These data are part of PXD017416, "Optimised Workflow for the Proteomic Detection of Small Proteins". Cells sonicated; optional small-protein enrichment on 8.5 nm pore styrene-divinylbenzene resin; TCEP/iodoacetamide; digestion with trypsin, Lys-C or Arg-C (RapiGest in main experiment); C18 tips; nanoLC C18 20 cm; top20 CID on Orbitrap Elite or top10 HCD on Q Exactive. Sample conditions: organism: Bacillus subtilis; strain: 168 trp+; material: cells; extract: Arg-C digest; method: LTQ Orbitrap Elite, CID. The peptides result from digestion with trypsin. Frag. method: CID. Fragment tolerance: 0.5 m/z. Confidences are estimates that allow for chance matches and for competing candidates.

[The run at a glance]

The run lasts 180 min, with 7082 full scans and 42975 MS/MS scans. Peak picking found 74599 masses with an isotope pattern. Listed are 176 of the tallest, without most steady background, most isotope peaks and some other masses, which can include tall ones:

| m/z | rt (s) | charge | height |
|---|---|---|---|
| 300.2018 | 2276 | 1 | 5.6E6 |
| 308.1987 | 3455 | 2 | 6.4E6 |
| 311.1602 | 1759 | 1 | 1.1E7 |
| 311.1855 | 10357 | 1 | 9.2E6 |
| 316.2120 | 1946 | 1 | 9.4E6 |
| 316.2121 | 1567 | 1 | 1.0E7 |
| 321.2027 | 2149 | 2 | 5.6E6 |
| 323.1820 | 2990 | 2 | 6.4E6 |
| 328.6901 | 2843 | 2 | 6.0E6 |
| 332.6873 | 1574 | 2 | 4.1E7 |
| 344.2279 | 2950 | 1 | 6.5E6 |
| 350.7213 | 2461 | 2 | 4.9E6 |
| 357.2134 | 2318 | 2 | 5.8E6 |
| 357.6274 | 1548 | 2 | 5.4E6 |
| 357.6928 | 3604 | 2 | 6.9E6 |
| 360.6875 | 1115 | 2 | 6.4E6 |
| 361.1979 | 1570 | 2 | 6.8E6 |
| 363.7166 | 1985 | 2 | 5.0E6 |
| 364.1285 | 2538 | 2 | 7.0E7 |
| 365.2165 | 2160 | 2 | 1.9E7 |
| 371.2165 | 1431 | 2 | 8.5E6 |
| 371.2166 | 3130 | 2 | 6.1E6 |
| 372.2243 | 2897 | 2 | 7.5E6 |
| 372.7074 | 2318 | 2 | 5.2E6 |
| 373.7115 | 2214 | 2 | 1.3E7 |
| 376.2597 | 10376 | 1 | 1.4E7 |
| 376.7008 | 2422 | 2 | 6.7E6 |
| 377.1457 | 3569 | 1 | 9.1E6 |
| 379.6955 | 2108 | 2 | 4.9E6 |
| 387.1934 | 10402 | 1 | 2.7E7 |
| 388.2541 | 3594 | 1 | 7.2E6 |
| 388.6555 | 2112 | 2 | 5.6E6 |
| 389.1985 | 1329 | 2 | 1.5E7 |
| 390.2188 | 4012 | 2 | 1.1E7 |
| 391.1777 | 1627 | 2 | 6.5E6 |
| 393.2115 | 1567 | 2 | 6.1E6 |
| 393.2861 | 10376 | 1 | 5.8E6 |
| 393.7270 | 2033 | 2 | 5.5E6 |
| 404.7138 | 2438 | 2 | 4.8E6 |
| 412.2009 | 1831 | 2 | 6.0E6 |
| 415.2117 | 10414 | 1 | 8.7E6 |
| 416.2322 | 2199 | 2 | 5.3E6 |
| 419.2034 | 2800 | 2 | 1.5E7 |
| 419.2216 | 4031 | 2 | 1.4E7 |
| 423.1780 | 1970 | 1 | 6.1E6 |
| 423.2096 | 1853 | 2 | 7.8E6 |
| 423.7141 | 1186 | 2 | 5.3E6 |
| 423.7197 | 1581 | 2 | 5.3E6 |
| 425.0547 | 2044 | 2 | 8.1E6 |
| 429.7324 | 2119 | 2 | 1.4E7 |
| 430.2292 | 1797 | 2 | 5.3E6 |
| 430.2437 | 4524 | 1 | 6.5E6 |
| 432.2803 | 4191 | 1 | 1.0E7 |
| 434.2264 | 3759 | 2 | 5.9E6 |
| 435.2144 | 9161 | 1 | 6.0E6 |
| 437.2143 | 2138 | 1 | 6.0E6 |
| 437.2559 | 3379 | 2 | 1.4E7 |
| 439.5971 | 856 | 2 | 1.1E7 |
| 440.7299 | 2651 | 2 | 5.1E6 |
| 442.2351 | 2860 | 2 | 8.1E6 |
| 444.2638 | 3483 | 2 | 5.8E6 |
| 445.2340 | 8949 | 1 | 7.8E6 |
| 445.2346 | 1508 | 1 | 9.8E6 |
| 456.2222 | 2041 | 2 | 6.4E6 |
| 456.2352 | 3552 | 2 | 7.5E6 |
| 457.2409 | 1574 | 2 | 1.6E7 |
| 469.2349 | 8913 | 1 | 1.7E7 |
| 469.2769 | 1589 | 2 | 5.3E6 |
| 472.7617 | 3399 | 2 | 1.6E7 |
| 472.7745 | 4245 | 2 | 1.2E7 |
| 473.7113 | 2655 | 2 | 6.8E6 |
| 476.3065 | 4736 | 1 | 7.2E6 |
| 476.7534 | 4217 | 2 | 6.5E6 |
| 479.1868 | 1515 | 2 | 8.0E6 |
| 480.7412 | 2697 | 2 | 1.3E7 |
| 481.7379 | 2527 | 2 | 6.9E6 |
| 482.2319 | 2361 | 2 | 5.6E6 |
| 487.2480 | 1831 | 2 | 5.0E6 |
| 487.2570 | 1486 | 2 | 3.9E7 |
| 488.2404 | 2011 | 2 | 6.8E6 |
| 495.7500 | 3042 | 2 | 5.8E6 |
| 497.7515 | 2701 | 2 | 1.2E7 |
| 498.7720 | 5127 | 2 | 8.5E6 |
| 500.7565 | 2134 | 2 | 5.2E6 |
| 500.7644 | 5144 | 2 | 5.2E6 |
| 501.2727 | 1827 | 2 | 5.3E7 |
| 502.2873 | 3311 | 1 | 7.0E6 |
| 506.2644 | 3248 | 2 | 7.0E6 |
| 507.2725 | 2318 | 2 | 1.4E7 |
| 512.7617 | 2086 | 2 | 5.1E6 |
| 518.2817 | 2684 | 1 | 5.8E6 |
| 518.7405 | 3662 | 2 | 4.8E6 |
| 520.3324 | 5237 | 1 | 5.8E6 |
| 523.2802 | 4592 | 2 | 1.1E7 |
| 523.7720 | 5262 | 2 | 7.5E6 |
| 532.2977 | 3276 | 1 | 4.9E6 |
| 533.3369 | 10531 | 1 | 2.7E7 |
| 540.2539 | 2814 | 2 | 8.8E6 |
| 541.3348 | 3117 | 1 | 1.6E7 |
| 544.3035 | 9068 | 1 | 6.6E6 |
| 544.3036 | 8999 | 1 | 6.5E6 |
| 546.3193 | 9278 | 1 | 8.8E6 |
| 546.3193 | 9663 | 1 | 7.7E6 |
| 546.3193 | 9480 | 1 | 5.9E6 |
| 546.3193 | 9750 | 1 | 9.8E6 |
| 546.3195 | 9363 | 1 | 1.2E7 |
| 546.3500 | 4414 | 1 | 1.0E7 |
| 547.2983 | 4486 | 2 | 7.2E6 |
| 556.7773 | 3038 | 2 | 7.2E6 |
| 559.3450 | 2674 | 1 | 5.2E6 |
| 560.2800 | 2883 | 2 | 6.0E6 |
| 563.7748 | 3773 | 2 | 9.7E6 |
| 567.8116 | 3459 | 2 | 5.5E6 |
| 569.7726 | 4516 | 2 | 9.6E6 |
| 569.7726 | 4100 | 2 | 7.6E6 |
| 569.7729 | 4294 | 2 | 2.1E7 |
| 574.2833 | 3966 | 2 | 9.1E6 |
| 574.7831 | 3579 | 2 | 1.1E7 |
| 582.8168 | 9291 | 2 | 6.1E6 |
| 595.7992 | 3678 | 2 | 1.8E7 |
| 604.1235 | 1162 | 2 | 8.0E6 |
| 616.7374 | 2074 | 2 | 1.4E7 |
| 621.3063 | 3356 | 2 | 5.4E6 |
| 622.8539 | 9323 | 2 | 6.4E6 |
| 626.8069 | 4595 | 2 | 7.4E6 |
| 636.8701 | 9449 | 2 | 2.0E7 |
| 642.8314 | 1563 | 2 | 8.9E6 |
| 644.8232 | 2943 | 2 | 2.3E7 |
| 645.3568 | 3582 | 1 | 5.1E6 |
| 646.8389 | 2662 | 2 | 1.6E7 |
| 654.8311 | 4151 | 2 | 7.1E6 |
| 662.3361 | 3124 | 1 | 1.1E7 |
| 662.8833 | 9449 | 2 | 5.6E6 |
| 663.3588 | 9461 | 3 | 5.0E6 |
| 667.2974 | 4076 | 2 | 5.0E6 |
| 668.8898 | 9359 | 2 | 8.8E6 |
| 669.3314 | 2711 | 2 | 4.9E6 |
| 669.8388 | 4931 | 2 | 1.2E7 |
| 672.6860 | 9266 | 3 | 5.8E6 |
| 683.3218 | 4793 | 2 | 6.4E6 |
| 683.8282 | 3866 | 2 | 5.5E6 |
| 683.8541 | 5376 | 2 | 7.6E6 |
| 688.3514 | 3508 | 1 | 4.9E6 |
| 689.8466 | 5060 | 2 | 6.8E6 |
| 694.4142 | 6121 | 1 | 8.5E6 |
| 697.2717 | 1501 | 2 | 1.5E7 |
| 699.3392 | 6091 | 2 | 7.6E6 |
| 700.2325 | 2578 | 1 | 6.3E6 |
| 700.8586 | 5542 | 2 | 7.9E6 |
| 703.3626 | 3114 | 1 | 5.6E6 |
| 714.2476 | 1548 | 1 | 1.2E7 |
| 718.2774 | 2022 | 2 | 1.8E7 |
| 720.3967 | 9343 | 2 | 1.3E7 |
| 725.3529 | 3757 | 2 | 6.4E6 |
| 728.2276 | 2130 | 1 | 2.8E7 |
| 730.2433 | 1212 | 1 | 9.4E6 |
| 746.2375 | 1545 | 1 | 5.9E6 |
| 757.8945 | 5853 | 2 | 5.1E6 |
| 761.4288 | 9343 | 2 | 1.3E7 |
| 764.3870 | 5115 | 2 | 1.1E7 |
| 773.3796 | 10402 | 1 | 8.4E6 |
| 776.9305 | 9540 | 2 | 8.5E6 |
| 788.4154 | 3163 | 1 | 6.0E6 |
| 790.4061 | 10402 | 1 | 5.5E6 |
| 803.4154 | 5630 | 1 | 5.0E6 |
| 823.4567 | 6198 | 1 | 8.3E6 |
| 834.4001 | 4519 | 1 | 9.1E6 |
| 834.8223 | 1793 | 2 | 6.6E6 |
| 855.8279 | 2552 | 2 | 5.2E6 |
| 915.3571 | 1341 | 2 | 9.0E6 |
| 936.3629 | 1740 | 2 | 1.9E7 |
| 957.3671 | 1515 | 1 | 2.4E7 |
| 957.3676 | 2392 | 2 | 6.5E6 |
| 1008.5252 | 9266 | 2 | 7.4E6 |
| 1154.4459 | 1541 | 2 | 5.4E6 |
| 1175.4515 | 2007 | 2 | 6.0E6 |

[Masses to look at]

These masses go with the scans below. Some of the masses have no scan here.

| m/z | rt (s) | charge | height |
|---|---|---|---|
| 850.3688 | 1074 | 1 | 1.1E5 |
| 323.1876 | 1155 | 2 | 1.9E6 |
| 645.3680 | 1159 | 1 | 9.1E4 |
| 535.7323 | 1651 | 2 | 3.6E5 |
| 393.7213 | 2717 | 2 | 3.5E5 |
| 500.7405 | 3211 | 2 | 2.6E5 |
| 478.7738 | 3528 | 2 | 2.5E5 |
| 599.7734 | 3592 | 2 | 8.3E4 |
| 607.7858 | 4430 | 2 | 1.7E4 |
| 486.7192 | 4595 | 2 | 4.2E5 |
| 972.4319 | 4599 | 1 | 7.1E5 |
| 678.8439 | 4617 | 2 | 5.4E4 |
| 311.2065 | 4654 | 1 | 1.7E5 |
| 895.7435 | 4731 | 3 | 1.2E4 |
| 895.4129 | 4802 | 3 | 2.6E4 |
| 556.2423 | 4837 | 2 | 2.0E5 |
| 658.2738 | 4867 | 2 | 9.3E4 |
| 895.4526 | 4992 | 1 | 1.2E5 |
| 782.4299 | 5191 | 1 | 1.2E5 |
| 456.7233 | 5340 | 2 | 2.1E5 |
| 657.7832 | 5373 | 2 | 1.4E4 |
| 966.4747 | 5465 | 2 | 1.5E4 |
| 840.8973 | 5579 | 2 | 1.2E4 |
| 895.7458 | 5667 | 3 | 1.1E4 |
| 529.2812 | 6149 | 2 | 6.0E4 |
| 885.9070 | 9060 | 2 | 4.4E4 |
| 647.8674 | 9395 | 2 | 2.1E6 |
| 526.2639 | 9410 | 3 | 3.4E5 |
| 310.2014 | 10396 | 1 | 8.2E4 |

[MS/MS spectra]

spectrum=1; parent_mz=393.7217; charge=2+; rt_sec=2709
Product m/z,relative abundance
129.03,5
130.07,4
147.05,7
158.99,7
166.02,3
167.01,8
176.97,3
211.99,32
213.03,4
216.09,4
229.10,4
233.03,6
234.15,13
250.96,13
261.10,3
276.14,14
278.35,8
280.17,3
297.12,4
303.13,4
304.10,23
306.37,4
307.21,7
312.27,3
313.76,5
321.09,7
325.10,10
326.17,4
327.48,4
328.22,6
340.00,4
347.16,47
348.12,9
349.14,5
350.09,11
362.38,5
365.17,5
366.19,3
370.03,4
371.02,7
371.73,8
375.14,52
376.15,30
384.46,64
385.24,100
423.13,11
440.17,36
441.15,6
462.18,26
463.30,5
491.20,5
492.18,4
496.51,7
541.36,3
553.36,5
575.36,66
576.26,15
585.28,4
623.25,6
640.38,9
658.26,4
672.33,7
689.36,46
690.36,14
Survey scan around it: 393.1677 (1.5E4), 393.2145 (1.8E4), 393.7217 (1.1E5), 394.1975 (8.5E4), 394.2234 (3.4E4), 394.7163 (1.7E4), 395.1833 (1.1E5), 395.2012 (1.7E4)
Peaks accounted for: y1 at 147.05; y2 at 234.15; y3 at 347.16; y4 at 462.18; y5 at 575.36; y6 at 689.36; b2 at 211.99; b3 at 325.10; b4 at 440.17; b5 at 553.36; b6 at 640.38; y1-H2O at 129.03; y2-H2O at 216.09; y6-NH3 at 672.33; b3-H2O at 307.21; b4-NH3 at 423.13; b6-NH3 at 623.25; a3 at 297.12; precursor-H2O 2+ at 384.46; b4 isotope at 441.15; y4 isotope at 463.30; y5 isotope at 576.26; y6 isotope at 690.36
What it could be:
1) PNIDLSK | confident

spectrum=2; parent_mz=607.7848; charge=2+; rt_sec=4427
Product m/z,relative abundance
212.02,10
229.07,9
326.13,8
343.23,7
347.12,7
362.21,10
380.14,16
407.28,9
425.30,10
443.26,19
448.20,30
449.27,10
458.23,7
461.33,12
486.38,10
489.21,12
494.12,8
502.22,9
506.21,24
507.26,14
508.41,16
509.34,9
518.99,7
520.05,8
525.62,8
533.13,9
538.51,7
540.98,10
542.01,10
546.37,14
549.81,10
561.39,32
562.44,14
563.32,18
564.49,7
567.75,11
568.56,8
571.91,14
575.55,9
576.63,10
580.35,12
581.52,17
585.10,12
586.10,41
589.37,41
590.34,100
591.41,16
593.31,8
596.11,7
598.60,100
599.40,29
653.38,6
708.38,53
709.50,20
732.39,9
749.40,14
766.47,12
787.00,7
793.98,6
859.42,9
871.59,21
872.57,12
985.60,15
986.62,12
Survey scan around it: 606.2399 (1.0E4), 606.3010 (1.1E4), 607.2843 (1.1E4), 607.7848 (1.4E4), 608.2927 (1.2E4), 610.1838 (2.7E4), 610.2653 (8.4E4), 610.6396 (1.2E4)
Peaks accounted for: y3 at 347.12; y4 at 448.20; y5 at 561.39; y6 at 708.38; y7 at 871.59; y8 at 985.60; b2 at 229.07; b3 at 343.23; b4 at 506.21; b5 at 653.38; b6 at 766.47; b2-NH3 at 212.02; b3-NH3 at 326.13; b4-NH3 at 489.21; b6-NH3 at 749.40; precursor-H2O 2+ at 598.60; y4 isotope at 449.27; y5 isotope at 562.44; y6 isotope at 709.50; y7 isotope at 872.57
What it could be:
1) NNNYFITDGR at M+1 | confident

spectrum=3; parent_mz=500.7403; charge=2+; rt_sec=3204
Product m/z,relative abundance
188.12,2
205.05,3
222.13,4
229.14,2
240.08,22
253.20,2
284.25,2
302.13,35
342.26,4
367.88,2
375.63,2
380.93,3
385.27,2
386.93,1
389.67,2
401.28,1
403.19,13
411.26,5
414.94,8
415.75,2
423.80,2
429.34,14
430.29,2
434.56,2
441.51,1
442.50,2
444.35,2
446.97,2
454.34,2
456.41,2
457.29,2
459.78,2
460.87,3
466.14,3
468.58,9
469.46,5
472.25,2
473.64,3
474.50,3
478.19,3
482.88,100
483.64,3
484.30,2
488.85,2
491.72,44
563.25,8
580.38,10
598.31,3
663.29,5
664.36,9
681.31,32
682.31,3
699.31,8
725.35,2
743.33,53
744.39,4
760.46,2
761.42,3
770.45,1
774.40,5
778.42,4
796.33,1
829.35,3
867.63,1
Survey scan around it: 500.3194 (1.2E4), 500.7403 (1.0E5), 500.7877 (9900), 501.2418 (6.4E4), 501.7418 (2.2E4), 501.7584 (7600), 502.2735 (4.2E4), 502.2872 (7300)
Peaks accounted for: y1 at 205.05; y2 at 302.13; y3 at 403.19; y6 at 743.33; b5 at 598.31; b6 at 699.31; b2-H2O at 240.08; b4-H2O at 466.14; b5-H2O at 580.38; b6-H2O at 681.31; b7-H2O at 778.42; precursor-H2O 2+ at 491.72; y6 isotope at 744.39
What it could be:
1) EKPENTPW | confident

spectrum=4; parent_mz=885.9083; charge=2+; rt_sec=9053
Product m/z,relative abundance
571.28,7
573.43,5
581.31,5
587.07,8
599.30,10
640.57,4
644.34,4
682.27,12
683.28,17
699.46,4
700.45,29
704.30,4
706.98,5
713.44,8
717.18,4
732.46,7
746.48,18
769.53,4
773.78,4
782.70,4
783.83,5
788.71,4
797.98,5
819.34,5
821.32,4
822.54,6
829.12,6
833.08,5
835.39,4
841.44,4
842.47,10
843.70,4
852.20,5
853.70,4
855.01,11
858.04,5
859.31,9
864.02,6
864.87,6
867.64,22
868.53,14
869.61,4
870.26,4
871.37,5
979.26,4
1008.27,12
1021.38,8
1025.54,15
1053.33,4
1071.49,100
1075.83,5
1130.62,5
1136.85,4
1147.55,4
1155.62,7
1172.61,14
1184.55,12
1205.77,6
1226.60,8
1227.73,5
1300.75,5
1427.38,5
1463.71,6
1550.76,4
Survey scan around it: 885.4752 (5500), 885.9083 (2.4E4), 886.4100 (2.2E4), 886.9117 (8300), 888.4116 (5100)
Peaks accounted for: y5 at 599.30; y6 at 746.48; y7 at 859.31; y9 at 1071.49; y10 at 1184.55; b6 at 700.45; b9 at 1025.54; b10 at 1172.61; b11 at 1300.75; b12 at 1463.71; b13 at 1550.76; y5-H2O at 581.31; y7-H2O at 841.44; y7-NH3 at 842.47; b6-H2O at 682.27; b6-NH3 at 683.28; b10-NH3 at 1155.62
What it could be:
1) TEIENLPDLFQYSSD | confident

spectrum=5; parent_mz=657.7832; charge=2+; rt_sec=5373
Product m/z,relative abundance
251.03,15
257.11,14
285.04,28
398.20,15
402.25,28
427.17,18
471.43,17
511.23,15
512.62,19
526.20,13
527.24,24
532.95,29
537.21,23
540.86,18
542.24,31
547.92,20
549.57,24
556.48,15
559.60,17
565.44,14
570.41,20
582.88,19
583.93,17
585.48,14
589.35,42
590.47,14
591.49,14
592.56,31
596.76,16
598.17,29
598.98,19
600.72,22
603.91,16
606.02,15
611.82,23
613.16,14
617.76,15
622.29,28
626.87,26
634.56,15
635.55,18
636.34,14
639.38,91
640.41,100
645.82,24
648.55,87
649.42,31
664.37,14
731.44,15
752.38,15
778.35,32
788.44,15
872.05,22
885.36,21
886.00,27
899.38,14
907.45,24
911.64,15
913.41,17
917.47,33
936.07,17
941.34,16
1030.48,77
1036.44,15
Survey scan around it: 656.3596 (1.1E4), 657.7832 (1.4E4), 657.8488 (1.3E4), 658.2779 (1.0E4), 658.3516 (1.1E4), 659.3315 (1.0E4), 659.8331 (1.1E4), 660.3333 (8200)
Peaks accounted for: y3 at 402.25; y5 at 664.37; y6 at 778.35; y7 at 907.45; y8 at 1036.44; b4 at 537.21; b7 at 913.41; a2 at 251.03; precursor-H2O 2+ at 648.55
What it could be:
1) DYEENDFLNR | confident

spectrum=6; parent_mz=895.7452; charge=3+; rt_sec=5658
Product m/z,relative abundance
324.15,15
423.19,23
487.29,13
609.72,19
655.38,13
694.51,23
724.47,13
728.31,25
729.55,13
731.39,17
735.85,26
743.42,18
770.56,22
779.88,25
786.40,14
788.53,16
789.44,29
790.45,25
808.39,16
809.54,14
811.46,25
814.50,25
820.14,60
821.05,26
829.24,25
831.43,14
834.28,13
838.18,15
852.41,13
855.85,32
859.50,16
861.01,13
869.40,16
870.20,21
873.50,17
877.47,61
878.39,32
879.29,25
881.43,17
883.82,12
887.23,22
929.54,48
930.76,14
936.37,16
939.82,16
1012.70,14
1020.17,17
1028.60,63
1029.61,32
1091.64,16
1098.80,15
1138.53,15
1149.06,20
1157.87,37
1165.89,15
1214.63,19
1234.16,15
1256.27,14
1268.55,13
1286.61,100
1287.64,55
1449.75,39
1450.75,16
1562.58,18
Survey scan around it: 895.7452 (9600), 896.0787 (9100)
Peaks accounted for: y6 at 743.42; y7 at 814.50; y8 at 929.54; y9 at 1028.60; y11 at 1214.63; b14 2+ at 735.85; b16 2+ at 829.24; b18 2+ at 936.37; b22 2+ at 1157.87; b16-H2O 2+ at 820.14; b20-H2O 2+ at 1020.17; b15-H2O 2+ or b7-NH3 at 770.56; y9 isotope at 1029.61
What it could be:
1) ANQQTDEHPGSAYASVVDADQEPVR at M+1 | likely
2) AN[Deamidated]QQTDEHPGSAYASVVDADQEPVR | unlikely

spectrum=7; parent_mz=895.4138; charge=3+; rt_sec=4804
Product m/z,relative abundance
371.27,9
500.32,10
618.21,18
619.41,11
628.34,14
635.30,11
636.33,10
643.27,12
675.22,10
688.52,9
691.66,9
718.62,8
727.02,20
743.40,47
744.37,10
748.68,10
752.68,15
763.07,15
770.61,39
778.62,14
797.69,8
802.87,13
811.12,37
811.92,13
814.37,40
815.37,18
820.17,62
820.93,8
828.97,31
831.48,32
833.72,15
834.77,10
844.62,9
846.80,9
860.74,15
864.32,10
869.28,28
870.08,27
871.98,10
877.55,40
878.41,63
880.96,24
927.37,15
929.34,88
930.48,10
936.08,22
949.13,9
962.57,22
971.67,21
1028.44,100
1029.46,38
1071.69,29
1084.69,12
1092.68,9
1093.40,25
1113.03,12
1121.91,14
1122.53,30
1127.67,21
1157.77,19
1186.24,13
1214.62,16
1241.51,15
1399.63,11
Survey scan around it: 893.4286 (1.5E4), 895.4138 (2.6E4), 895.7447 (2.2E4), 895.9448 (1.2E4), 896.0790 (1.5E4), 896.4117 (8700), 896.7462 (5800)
Peaks accounted for: y3 at 371.27; y4 at 500.32; y5 at 628.34; y6 at 743.40; y7 at 814.37; y8 at 929.34; y9 at 1028.44; y10 at 1127.67; y11 at 1214.62; y12 2+ at 643.27; y17 2+ at 880.96; y20 2+ at 1071.69; y21 2+ at 1121.91; y22 2+ at 1186.24; b13 at 1399.63; b16 2+ at 828.97; b17 2+ at 878.41; b18 2+ at 936.08; b19 2+ at 971.67; b21 2+ at 1093.40; b22 2+ at 1157.77; b14-H2O 2+ at 727.02; b19-H2O 2+ at 962.57; y24 3+ or y17-H2O 2+ at 871.98; y6 isotope at 744.37; y7 isotope at 815.37; y8 isotope at 930.48; y9 isotope at 1029.46
What it could be:
1) ANQQTDEHPGSAYASVVDADQEPVR | confident

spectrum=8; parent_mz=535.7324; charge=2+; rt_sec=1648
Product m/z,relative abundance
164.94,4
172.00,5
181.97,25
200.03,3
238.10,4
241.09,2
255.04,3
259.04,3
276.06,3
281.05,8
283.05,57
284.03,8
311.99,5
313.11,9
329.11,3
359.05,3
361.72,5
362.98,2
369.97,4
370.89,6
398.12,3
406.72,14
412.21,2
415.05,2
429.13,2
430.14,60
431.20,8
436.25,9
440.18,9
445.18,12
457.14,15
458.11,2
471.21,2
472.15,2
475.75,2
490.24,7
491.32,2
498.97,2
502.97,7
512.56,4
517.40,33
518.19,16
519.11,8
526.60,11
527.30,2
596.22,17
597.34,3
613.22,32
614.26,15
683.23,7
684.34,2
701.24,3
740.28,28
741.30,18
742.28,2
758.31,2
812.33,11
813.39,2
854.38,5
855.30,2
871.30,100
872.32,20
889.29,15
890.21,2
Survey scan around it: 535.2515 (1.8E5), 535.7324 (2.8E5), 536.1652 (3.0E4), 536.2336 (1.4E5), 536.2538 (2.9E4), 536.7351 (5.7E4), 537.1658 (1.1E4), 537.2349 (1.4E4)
Peaks accounted for: y1 at 181.97; y2 at 313.11; y3 at 369.97; y4 at 457.14; y5 at 613.22; y7 at 812.33; y7 2+ at 406.72; b2 at 259.04; b4 at 458.11; b5 at 614.26; b6 at 701.24; b7 at 758.31; b8 at 889.29; b8 2+ at 445.18; b2-H2O at 241.09; b3-H2O at 311.99; b4-H2O at 440.18; b6-H2O at 683.23; b7-H2O at 740.28; b8-H2O at 871.30; a4 at 430.14; b5-H2O or y5-NH3 at 596.22; precursor-H2O 2+ at 526.60; y7 isotope at 813.39; b8 isotope at 890.21
What it could be:
1) EEAQRSGMY | confident

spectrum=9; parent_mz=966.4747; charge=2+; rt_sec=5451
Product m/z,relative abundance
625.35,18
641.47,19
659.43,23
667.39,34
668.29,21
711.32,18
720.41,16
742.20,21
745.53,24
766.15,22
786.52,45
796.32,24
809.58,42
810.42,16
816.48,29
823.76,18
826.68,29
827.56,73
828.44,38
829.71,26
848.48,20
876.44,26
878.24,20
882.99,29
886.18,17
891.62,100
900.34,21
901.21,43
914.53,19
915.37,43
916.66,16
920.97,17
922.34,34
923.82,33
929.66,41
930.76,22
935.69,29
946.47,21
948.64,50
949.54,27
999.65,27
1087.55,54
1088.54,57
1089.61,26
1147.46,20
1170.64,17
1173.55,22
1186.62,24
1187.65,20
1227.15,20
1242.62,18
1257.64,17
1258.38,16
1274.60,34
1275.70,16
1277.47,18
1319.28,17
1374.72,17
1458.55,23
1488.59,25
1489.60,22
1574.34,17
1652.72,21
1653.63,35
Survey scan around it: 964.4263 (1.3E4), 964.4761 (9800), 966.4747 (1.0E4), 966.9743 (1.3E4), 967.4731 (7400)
Peaks accounted for: y6 at 786.52; y7 at 915.37; y9 at 1087.55; y10 at 1186.62; y12 at 1374.72; y13 at 1488.59; b7 at 659.43; b10 at 946.47; b13 at 1274.60; b16 at 1652.72; b7-H2O at 641.47; b11-H2O at 999.65; b13-NH3 at 1257.64; y10 isotope at 1187.65; b13 isotope at 1275.70
What it could be:
1) AASLTNTSVTAEKSQYFN | confident

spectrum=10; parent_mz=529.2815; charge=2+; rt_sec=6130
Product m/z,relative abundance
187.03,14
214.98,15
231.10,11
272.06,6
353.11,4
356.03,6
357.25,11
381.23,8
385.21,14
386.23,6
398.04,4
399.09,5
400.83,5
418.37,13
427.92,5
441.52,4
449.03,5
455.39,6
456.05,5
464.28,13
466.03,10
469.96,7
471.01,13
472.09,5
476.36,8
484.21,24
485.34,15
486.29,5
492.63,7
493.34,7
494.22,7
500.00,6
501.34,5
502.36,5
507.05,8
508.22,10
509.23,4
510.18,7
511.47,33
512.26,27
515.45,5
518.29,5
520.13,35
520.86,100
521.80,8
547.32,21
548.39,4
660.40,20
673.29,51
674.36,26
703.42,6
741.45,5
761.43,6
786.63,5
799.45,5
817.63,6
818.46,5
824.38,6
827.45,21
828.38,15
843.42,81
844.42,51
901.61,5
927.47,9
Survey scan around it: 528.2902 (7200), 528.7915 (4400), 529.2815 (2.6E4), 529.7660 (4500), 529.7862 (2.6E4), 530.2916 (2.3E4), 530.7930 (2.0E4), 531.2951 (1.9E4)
Peaks accounted for: y4 at 510.18; y5 at 673.29; y7 at 843.42; b2 at 214.98; b3 at 272.06; b4 at 385.21; b7 at 824.38; a2 at 187.03; precursor-H2O 2+ at 520.13; y5 isotope at 674.36; y7 isotope at 844.42
What it could be:
1) DVGIYYLSK | confident

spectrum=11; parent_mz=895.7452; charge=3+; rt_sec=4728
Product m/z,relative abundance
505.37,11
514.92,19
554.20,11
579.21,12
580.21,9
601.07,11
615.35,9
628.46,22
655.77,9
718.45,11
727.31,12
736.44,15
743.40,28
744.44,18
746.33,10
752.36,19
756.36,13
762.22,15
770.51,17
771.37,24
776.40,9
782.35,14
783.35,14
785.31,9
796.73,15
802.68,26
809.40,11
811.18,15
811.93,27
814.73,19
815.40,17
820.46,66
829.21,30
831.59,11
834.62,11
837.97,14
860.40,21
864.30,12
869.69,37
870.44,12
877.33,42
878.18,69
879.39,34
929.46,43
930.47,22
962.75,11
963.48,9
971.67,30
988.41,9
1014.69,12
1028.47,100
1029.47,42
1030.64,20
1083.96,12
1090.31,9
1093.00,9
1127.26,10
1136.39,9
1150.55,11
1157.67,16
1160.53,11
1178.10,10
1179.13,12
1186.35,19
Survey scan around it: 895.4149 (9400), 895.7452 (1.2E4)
Peaks accounted for: y5 at 628.46; y6 at 743.40; y8 at 929.46; y9 at 1028.47; y22 2+ at 1186.35; b16 2+ at 829.21; b17 2+ at 878.18; b19 2+ at 971.67; b21 2+ at 1093.00; b22 2+ at 1157.67; b17-H2O 2+ at 869.69; y8 isotope at 930.47; y9 isotope at 1029.47
What it could be:
1) ANQQTDEHPGSAYASVVDADQEPVR at M+1 | probable

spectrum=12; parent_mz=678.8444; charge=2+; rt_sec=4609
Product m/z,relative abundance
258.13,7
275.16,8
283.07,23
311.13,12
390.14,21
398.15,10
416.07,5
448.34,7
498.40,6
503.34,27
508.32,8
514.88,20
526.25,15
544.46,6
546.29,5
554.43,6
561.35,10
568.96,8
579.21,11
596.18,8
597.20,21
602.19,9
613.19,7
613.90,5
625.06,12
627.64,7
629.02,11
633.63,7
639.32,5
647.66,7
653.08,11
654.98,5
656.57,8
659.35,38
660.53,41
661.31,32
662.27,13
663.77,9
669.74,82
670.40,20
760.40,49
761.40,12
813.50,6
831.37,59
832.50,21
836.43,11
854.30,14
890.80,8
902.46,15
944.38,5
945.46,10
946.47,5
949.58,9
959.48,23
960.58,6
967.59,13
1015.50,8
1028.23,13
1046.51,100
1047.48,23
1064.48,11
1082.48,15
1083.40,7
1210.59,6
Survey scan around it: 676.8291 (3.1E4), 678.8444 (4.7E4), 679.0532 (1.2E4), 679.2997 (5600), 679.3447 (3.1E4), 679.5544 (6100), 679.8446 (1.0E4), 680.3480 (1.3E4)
Peaks accounted for: y2 at 275.16; y3 at 390.14; y4 at 503.34; y5 at 602.19; y6 at 659.35; y7 at 760.40; y8 at 831.37; y9 at 902.46; y10 at 959.48; y11 at 1046.51; b2 at 311.13; b3 at 398.15; b5 at 526.25; b6 at 597.20; b9 at 854.30; b10 at 967.59; b11 at 1082.48; b12 at 1210.59; y2-NH3 at 258.13; y8-H2O at 813.50; y11-H2O 2+ at 514.88; b5-H2O at 508.32; b6-H2O at 579.21; b9-H2O at 836.43; b11-H2O at 1064.48; a2 at 283.07; precursor-H2O 2+ at 669.74; y7 isotope at 761.40; y8 isotope at 832.50; y10 isotope at 960.58; y11 isotope at 1047.48; b11 isotope at 1083.40
What it could be:
1) FYSGAATGVIDQK | confident

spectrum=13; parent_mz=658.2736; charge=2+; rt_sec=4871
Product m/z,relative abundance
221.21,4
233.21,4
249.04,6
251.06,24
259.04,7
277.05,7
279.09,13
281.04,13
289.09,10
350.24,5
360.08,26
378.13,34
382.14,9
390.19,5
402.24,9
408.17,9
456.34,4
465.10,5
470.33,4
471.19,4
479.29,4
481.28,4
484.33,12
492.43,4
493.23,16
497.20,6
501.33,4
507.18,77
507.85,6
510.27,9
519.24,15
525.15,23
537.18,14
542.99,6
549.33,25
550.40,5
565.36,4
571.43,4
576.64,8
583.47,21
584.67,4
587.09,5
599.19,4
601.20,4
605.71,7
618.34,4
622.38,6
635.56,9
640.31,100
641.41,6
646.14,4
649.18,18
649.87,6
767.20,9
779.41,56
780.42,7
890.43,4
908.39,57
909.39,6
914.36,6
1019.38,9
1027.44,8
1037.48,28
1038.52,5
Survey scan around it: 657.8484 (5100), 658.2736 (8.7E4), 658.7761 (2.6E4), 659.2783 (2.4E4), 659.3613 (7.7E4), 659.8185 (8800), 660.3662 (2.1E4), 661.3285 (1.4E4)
Peaks accounted for: y2 at 289.09; y3 at 402.24; y4 at 549.33; y6 at 779.41; y7 at 908.39; y8 at 1037.48; b2 at 279.09; b3 at 408.17; b4 at 537.18; b6 at 767.20; b7 at 914.36; b8 at 1027.44; y7-H2O at 890.43; y8-H2O at 1019.38; y8-H2O 2+ at 510.27; a2 at 251.06; b4-H2O or y8 2+ at 519.24; precursor-H2O 2+ at 649.18; y4 isotope at 550.40; y6 isotope at 780.42; y7 isotope at 909.39; y8 isotope at 1038.52
What it could be:
1) DYEEN[Deamidated]DFLNR | confident

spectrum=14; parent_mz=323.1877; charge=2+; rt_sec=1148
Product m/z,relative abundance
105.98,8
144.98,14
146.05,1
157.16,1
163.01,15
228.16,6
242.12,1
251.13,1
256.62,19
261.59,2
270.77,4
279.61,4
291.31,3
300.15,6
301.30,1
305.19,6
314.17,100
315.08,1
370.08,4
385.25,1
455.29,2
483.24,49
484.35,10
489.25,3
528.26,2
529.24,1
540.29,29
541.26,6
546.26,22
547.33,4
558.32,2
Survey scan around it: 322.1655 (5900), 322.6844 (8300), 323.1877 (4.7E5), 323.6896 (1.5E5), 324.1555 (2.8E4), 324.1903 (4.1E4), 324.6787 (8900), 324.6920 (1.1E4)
Peaks accounted for: y1 at 105.98; y2 at 163.01; y5 at 489.25; y6 at 546.26; b4 at 370.08; b5 at 483.24; b6 at 540.29; y2-H2O at 144.98; y6-H2O at 528.26; precursor-H2O 2+ at 314.17; b5 isotope at 484.35; b6 isotope at 541.26; y6 isotope at 547.33
What it could be:
1) VGRGIGS | confident

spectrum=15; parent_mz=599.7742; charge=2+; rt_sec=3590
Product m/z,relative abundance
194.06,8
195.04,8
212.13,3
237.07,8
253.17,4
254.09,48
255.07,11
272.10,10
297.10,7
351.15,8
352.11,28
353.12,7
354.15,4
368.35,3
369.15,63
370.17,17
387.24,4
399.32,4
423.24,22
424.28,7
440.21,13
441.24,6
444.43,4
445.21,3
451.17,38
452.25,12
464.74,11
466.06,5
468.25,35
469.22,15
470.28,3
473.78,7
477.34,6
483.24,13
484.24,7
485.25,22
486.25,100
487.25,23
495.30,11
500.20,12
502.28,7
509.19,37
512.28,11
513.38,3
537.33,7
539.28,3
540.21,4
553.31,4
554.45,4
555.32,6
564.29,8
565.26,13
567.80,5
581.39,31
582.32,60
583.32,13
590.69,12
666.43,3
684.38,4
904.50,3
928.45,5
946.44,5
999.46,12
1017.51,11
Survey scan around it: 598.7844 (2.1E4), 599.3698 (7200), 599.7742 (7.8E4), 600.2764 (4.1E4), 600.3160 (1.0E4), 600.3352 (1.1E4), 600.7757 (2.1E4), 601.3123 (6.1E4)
Peaks accounted for: y2 at 253.17; b3 at 399.32; b5 at 555.32; b6 at 684.38; b8 at 946.44; b9 at 1017.51; b9 2+ at 509.19; b5-H2O at 537.33; b6-H2O at 666.43; b8-H2O at 928.45; b9-H2O at 999.46; precursor-H2O 2+ at 590.69
What it could be:
1) ELRGVEM[Oxidation]DAY | probable

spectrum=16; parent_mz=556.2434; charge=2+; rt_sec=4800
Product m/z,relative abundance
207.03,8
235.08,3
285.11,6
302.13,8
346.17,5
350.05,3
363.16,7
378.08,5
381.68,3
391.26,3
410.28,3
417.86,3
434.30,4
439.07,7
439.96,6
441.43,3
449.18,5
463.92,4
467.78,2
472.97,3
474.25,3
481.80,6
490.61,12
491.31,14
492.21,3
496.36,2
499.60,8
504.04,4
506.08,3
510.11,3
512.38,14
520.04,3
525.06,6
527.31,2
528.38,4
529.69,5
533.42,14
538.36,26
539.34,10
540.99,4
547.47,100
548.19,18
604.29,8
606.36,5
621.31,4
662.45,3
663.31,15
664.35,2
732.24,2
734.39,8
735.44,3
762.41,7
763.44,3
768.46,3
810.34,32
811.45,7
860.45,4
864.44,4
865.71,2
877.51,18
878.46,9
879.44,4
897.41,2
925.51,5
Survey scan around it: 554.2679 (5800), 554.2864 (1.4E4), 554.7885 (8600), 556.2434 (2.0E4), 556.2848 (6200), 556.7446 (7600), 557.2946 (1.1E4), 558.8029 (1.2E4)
Peaks accounted for: y3 at 363.16; y4 at 434.30; y5 at 491.31; y6 at 606.36; y7 at 663.31; y8 at 810.34; b2 at 302.13; b3 at 449.18; b5 at 621.31; y3-NH3 at 346.17; y5-NH3 at 474.25; precursor-H2O 2+ at 547.47; precursor-NH3 2+ at 548.19; y5 isotope at 492.21; y7 isotope at 664.35; y8 isotope at 811.45
What it could be:
1) WDFGDGATSR | confident

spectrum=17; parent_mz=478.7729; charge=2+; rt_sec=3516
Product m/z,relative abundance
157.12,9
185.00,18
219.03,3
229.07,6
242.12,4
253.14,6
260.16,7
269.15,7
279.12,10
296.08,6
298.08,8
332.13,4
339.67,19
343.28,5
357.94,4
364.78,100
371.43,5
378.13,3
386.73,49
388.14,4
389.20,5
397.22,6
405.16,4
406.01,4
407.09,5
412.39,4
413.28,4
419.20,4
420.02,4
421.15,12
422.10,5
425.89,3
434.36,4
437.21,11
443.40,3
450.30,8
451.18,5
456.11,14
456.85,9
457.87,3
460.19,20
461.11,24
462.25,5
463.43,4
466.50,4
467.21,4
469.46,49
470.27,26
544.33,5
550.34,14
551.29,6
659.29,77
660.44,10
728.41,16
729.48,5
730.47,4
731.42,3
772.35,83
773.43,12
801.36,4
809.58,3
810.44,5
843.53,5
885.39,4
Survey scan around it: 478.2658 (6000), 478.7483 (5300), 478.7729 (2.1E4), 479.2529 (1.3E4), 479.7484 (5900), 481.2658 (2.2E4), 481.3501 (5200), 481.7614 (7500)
Peaks accounted for: y3 at 343.28; y6 at 659.29; y7 at 772.35; y7 2+ at 386.73; b2 at 185.00; b3 at 298.08; b8 at 810.44; a2 at 157.12; precursor-H2O 2+ at 469.46; y6 isotope at 660.44; y7 isotope at 773.43
What it could be:
1) LAIN[Deamidated]SNPVK | confident

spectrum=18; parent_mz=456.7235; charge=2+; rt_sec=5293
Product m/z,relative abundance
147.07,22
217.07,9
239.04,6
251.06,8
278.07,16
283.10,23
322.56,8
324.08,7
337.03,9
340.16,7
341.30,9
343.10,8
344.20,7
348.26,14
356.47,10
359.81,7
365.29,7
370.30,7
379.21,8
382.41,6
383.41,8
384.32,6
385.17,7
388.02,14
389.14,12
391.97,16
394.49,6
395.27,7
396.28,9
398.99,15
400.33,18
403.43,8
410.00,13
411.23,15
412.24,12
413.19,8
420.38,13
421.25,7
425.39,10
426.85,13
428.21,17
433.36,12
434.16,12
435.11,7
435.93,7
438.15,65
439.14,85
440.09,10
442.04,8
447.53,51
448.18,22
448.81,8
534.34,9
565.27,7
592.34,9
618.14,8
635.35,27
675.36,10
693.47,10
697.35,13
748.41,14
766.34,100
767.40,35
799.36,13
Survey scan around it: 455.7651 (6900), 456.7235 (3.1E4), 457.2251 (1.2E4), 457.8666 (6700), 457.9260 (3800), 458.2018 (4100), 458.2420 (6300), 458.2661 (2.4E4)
Peaks accounted for: y1 at 147.07; y2 at 278.07; y3 at 379.21; y4 at 565.27; y6 at 799.36; y6 2+ at 400.33; b3 at 348.26; b4 at 534.34; b5 at 635.35; b6 at 766.34; b6-H2O at 748.41; precursor-H2O 2+ at 447.53; b6 isotope at 767.40
What it could be:
1) IPHWTMQ | probable

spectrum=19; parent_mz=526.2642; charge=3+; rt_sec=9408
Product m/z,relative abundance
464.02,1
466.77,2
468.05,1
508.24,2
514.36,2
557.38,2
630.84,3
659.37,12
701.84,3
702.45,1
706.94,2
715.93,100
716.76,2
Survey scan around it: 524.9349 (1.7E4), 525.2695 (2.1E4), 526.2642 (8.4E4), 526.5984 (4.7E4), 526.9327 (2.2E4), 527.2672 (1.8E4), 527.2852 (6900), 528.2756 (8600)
Peaks accounted for: b12 2+ at 630.84; b13 2+ at 659.37; b14 2+ at 715.93
What it could be:
1) AKGGTEVHFGEFGIQ | probable

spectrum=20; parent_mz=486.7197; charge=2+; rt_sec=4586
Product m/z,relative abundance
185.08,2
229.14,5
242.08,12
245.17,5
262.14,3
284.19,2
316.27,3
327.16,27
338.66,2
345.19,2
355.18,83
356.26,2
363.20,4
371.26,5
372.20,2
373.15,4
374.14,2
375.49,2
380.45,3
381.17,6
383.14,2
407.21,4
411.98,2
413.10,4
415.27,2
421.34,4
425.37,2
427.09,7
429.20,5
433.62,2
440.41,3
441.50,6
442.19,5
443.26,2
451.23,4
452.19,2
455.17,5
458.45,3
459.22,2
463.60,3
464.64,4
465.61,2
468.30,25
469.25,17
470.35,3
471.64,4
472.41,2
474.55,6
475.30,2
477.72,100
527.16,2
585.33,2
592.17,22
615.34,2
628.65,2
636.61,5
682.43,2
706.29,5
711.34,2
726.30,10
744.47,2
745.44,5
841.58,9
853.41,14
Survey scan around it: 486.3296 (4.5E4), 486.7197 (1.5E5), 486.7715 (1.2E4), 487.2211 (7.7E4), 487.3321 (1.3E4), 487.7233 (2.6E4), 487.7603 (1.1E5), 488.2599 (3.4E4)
Peaks accounted for: y3 at 381.17; y5 at 615.34; b2 at 229.14; b4 at 429.20; b5 at 592.17; b6 at 706.29; b7 at 853.41; y3-H2O at 363.20; y6-H2O at 726.30; precursor-H2O 2+ at 477.72
What it could be:
1) VEEAYNFT | confident

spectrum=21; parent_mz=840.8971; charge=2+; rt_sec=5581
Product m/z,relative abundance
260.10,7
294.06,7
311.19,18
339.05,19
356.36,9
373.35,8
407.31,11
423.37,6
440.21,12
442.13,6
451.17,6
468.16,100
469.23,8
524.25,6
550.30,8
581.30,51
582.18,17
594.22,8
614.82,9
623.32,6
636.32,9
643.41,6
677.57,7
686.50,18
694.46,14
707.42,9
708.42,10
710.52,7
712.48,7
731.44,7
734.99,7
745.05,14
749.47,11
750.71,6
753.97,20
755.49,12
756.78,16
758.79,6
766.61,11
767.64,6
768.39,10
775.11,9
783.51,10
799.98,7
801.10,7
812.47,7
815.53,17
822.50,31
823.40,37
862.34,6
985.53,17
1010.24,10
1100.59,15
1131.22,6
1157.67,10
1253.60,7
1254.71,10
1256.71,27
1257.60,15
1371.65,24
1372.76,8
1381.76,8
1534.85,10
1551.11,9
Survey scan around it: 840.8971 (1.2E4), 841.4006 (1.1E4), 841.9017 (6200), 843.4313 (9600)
Peaks accounted for: y4 at 524.25; y5 at 581.30; y12 at 1253.60; y13 at 1381.76; b7 at 815.53; b9 at 985.53; b10 at 1100.59; b11 at 1157.67; b12 at 1256.71; b13 at 1371.65; b13 2+ at 686.50; b14 at 1534.85; b6-H2O at 710.52; y5 isotope at 582.18; b12 isotope at 1257.60; b13 isotope at 1372.76
What it could be:
1) WIKGDQSGIDGVDYQ | confident

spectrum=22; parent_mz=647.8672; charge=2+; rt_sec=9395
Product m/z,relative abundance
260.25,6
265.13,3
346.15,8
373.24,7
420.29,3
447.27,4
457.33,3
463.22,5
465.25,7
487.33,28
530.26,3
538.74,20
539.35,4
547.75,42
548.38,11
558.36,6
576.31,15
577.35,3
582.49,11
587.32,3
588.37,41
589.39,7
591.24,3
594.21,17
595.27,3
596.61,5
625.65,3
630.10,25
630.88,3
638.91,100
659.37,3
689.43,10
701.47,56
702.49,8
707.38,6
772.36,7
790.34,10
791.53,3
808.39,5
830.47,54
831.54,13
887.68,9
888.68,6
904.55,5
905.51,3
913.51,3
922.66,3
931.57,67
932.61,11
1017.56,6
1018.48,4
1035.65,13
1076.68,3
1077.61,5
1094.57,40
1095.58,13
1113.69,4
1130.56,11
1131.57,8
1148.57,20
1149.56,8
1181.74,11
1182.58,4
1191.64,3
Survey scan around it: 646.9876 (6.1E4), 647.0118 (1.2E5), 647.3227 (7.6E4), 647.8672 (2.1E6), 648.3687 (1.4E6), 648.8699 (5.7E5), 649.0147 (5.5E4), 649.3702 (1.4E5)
Peaks accounted for: y2 at 260.25; y3 at 373.24; y4 at 487.33; y5 at 588.37; y6 at 701.47; y7 at 830.47; y8 at 931.57; y9 at 1094.57; y9 2+ at 547.75; y10 at 1181.74; b4 at 465.25; b5 at 594.21; b6 at 707.38; b7 at 808.39; b9 at 1035.65; b10 at 1148.57; y8-H2O at 913.51; y9-H2O at 1076.68; y9-NH3 at 1077.61; y10-H2O 2+ at 582.49; b3-H2O at 346.15; b4-H2O at 447.27; b5-H2O at 576.31; b6-H2O at 689.43; b7-H2O at 790.34; b8-H2O at 904.55; b9-H2O at 1017.56; b10-H2O at 1130.56; precursor-H2O 2+ at 638.91; b5-H2O isotope at 577.35; y5 isotope at 589.39; b5 isotope at 595.27; y6 isotope at 702.49; b7-H2O isotope at 791.53; y7 isotope at 831.54; y8 isotope at 932.61; y9 isotope at 1095.58; b10 isotope at 1149.56; y10 isotope at 1182.58
What it could be:
1) LSYTELTNLIK | confident

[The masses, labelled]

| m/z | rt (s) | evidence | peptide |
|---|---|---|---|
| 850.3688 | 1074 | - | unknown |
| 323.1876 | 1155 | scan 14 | VGRGIGS |
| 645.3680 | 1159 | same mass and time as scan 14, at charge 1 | VGRGIGS |
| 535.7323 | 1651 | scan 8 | EEAQRSGMY |
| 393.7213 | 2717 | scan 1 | PNIDLSK |
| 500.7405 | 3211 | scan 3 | EKPENTPW |
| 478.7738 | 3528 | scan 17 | LAIN[Deamidated]SNPVK |
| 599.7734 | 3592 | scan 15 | ELRGVEM[Oxidation]DAY |
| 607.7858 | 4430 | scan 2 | NNNYFITDGR at M+1 |
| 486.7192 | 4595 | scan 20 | VEEAYNFT |
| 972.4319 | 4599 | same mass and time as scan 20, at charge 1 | VEEAYNFT |
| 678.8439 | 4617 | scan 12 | FYSGAATGVIDQK |
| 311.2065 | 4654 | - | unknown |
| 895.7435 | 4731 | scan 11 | ANQQTDEHPGSAYASVVDADQEPVR at M+1 |
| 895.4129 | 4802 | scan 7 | ANQQTDEHPGSAYASVVDADQEPVR |
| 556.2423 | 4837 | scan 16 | WDFGDGATSR |
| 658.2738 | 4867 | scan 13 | DYEEN[Deamidated]DFLNR |
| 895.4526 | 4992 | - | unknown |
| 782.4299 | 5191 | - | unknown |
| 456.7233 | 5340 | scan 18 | IPHWTMQ |
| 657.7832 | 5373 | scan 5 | DYEENDFLNR |
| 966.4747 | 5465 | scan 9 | AASLTNTSVTAEKSQYFN |
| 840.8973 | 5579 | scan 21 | WIKGDQSGIDGVDYQ |
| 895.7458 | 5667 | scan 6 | ANQQTDEHPGSAYASVVDADQEPVR at M+1 (uncertain) |
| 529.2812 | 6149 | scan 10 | DVGIYYLSK |
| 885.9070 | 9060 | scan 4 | TEIENLPDLFQYSSD |
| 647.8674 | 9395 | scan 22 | LSYTELTNLIK |
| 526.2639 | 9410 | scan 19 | AKGGTEVHFGEFGIQ |
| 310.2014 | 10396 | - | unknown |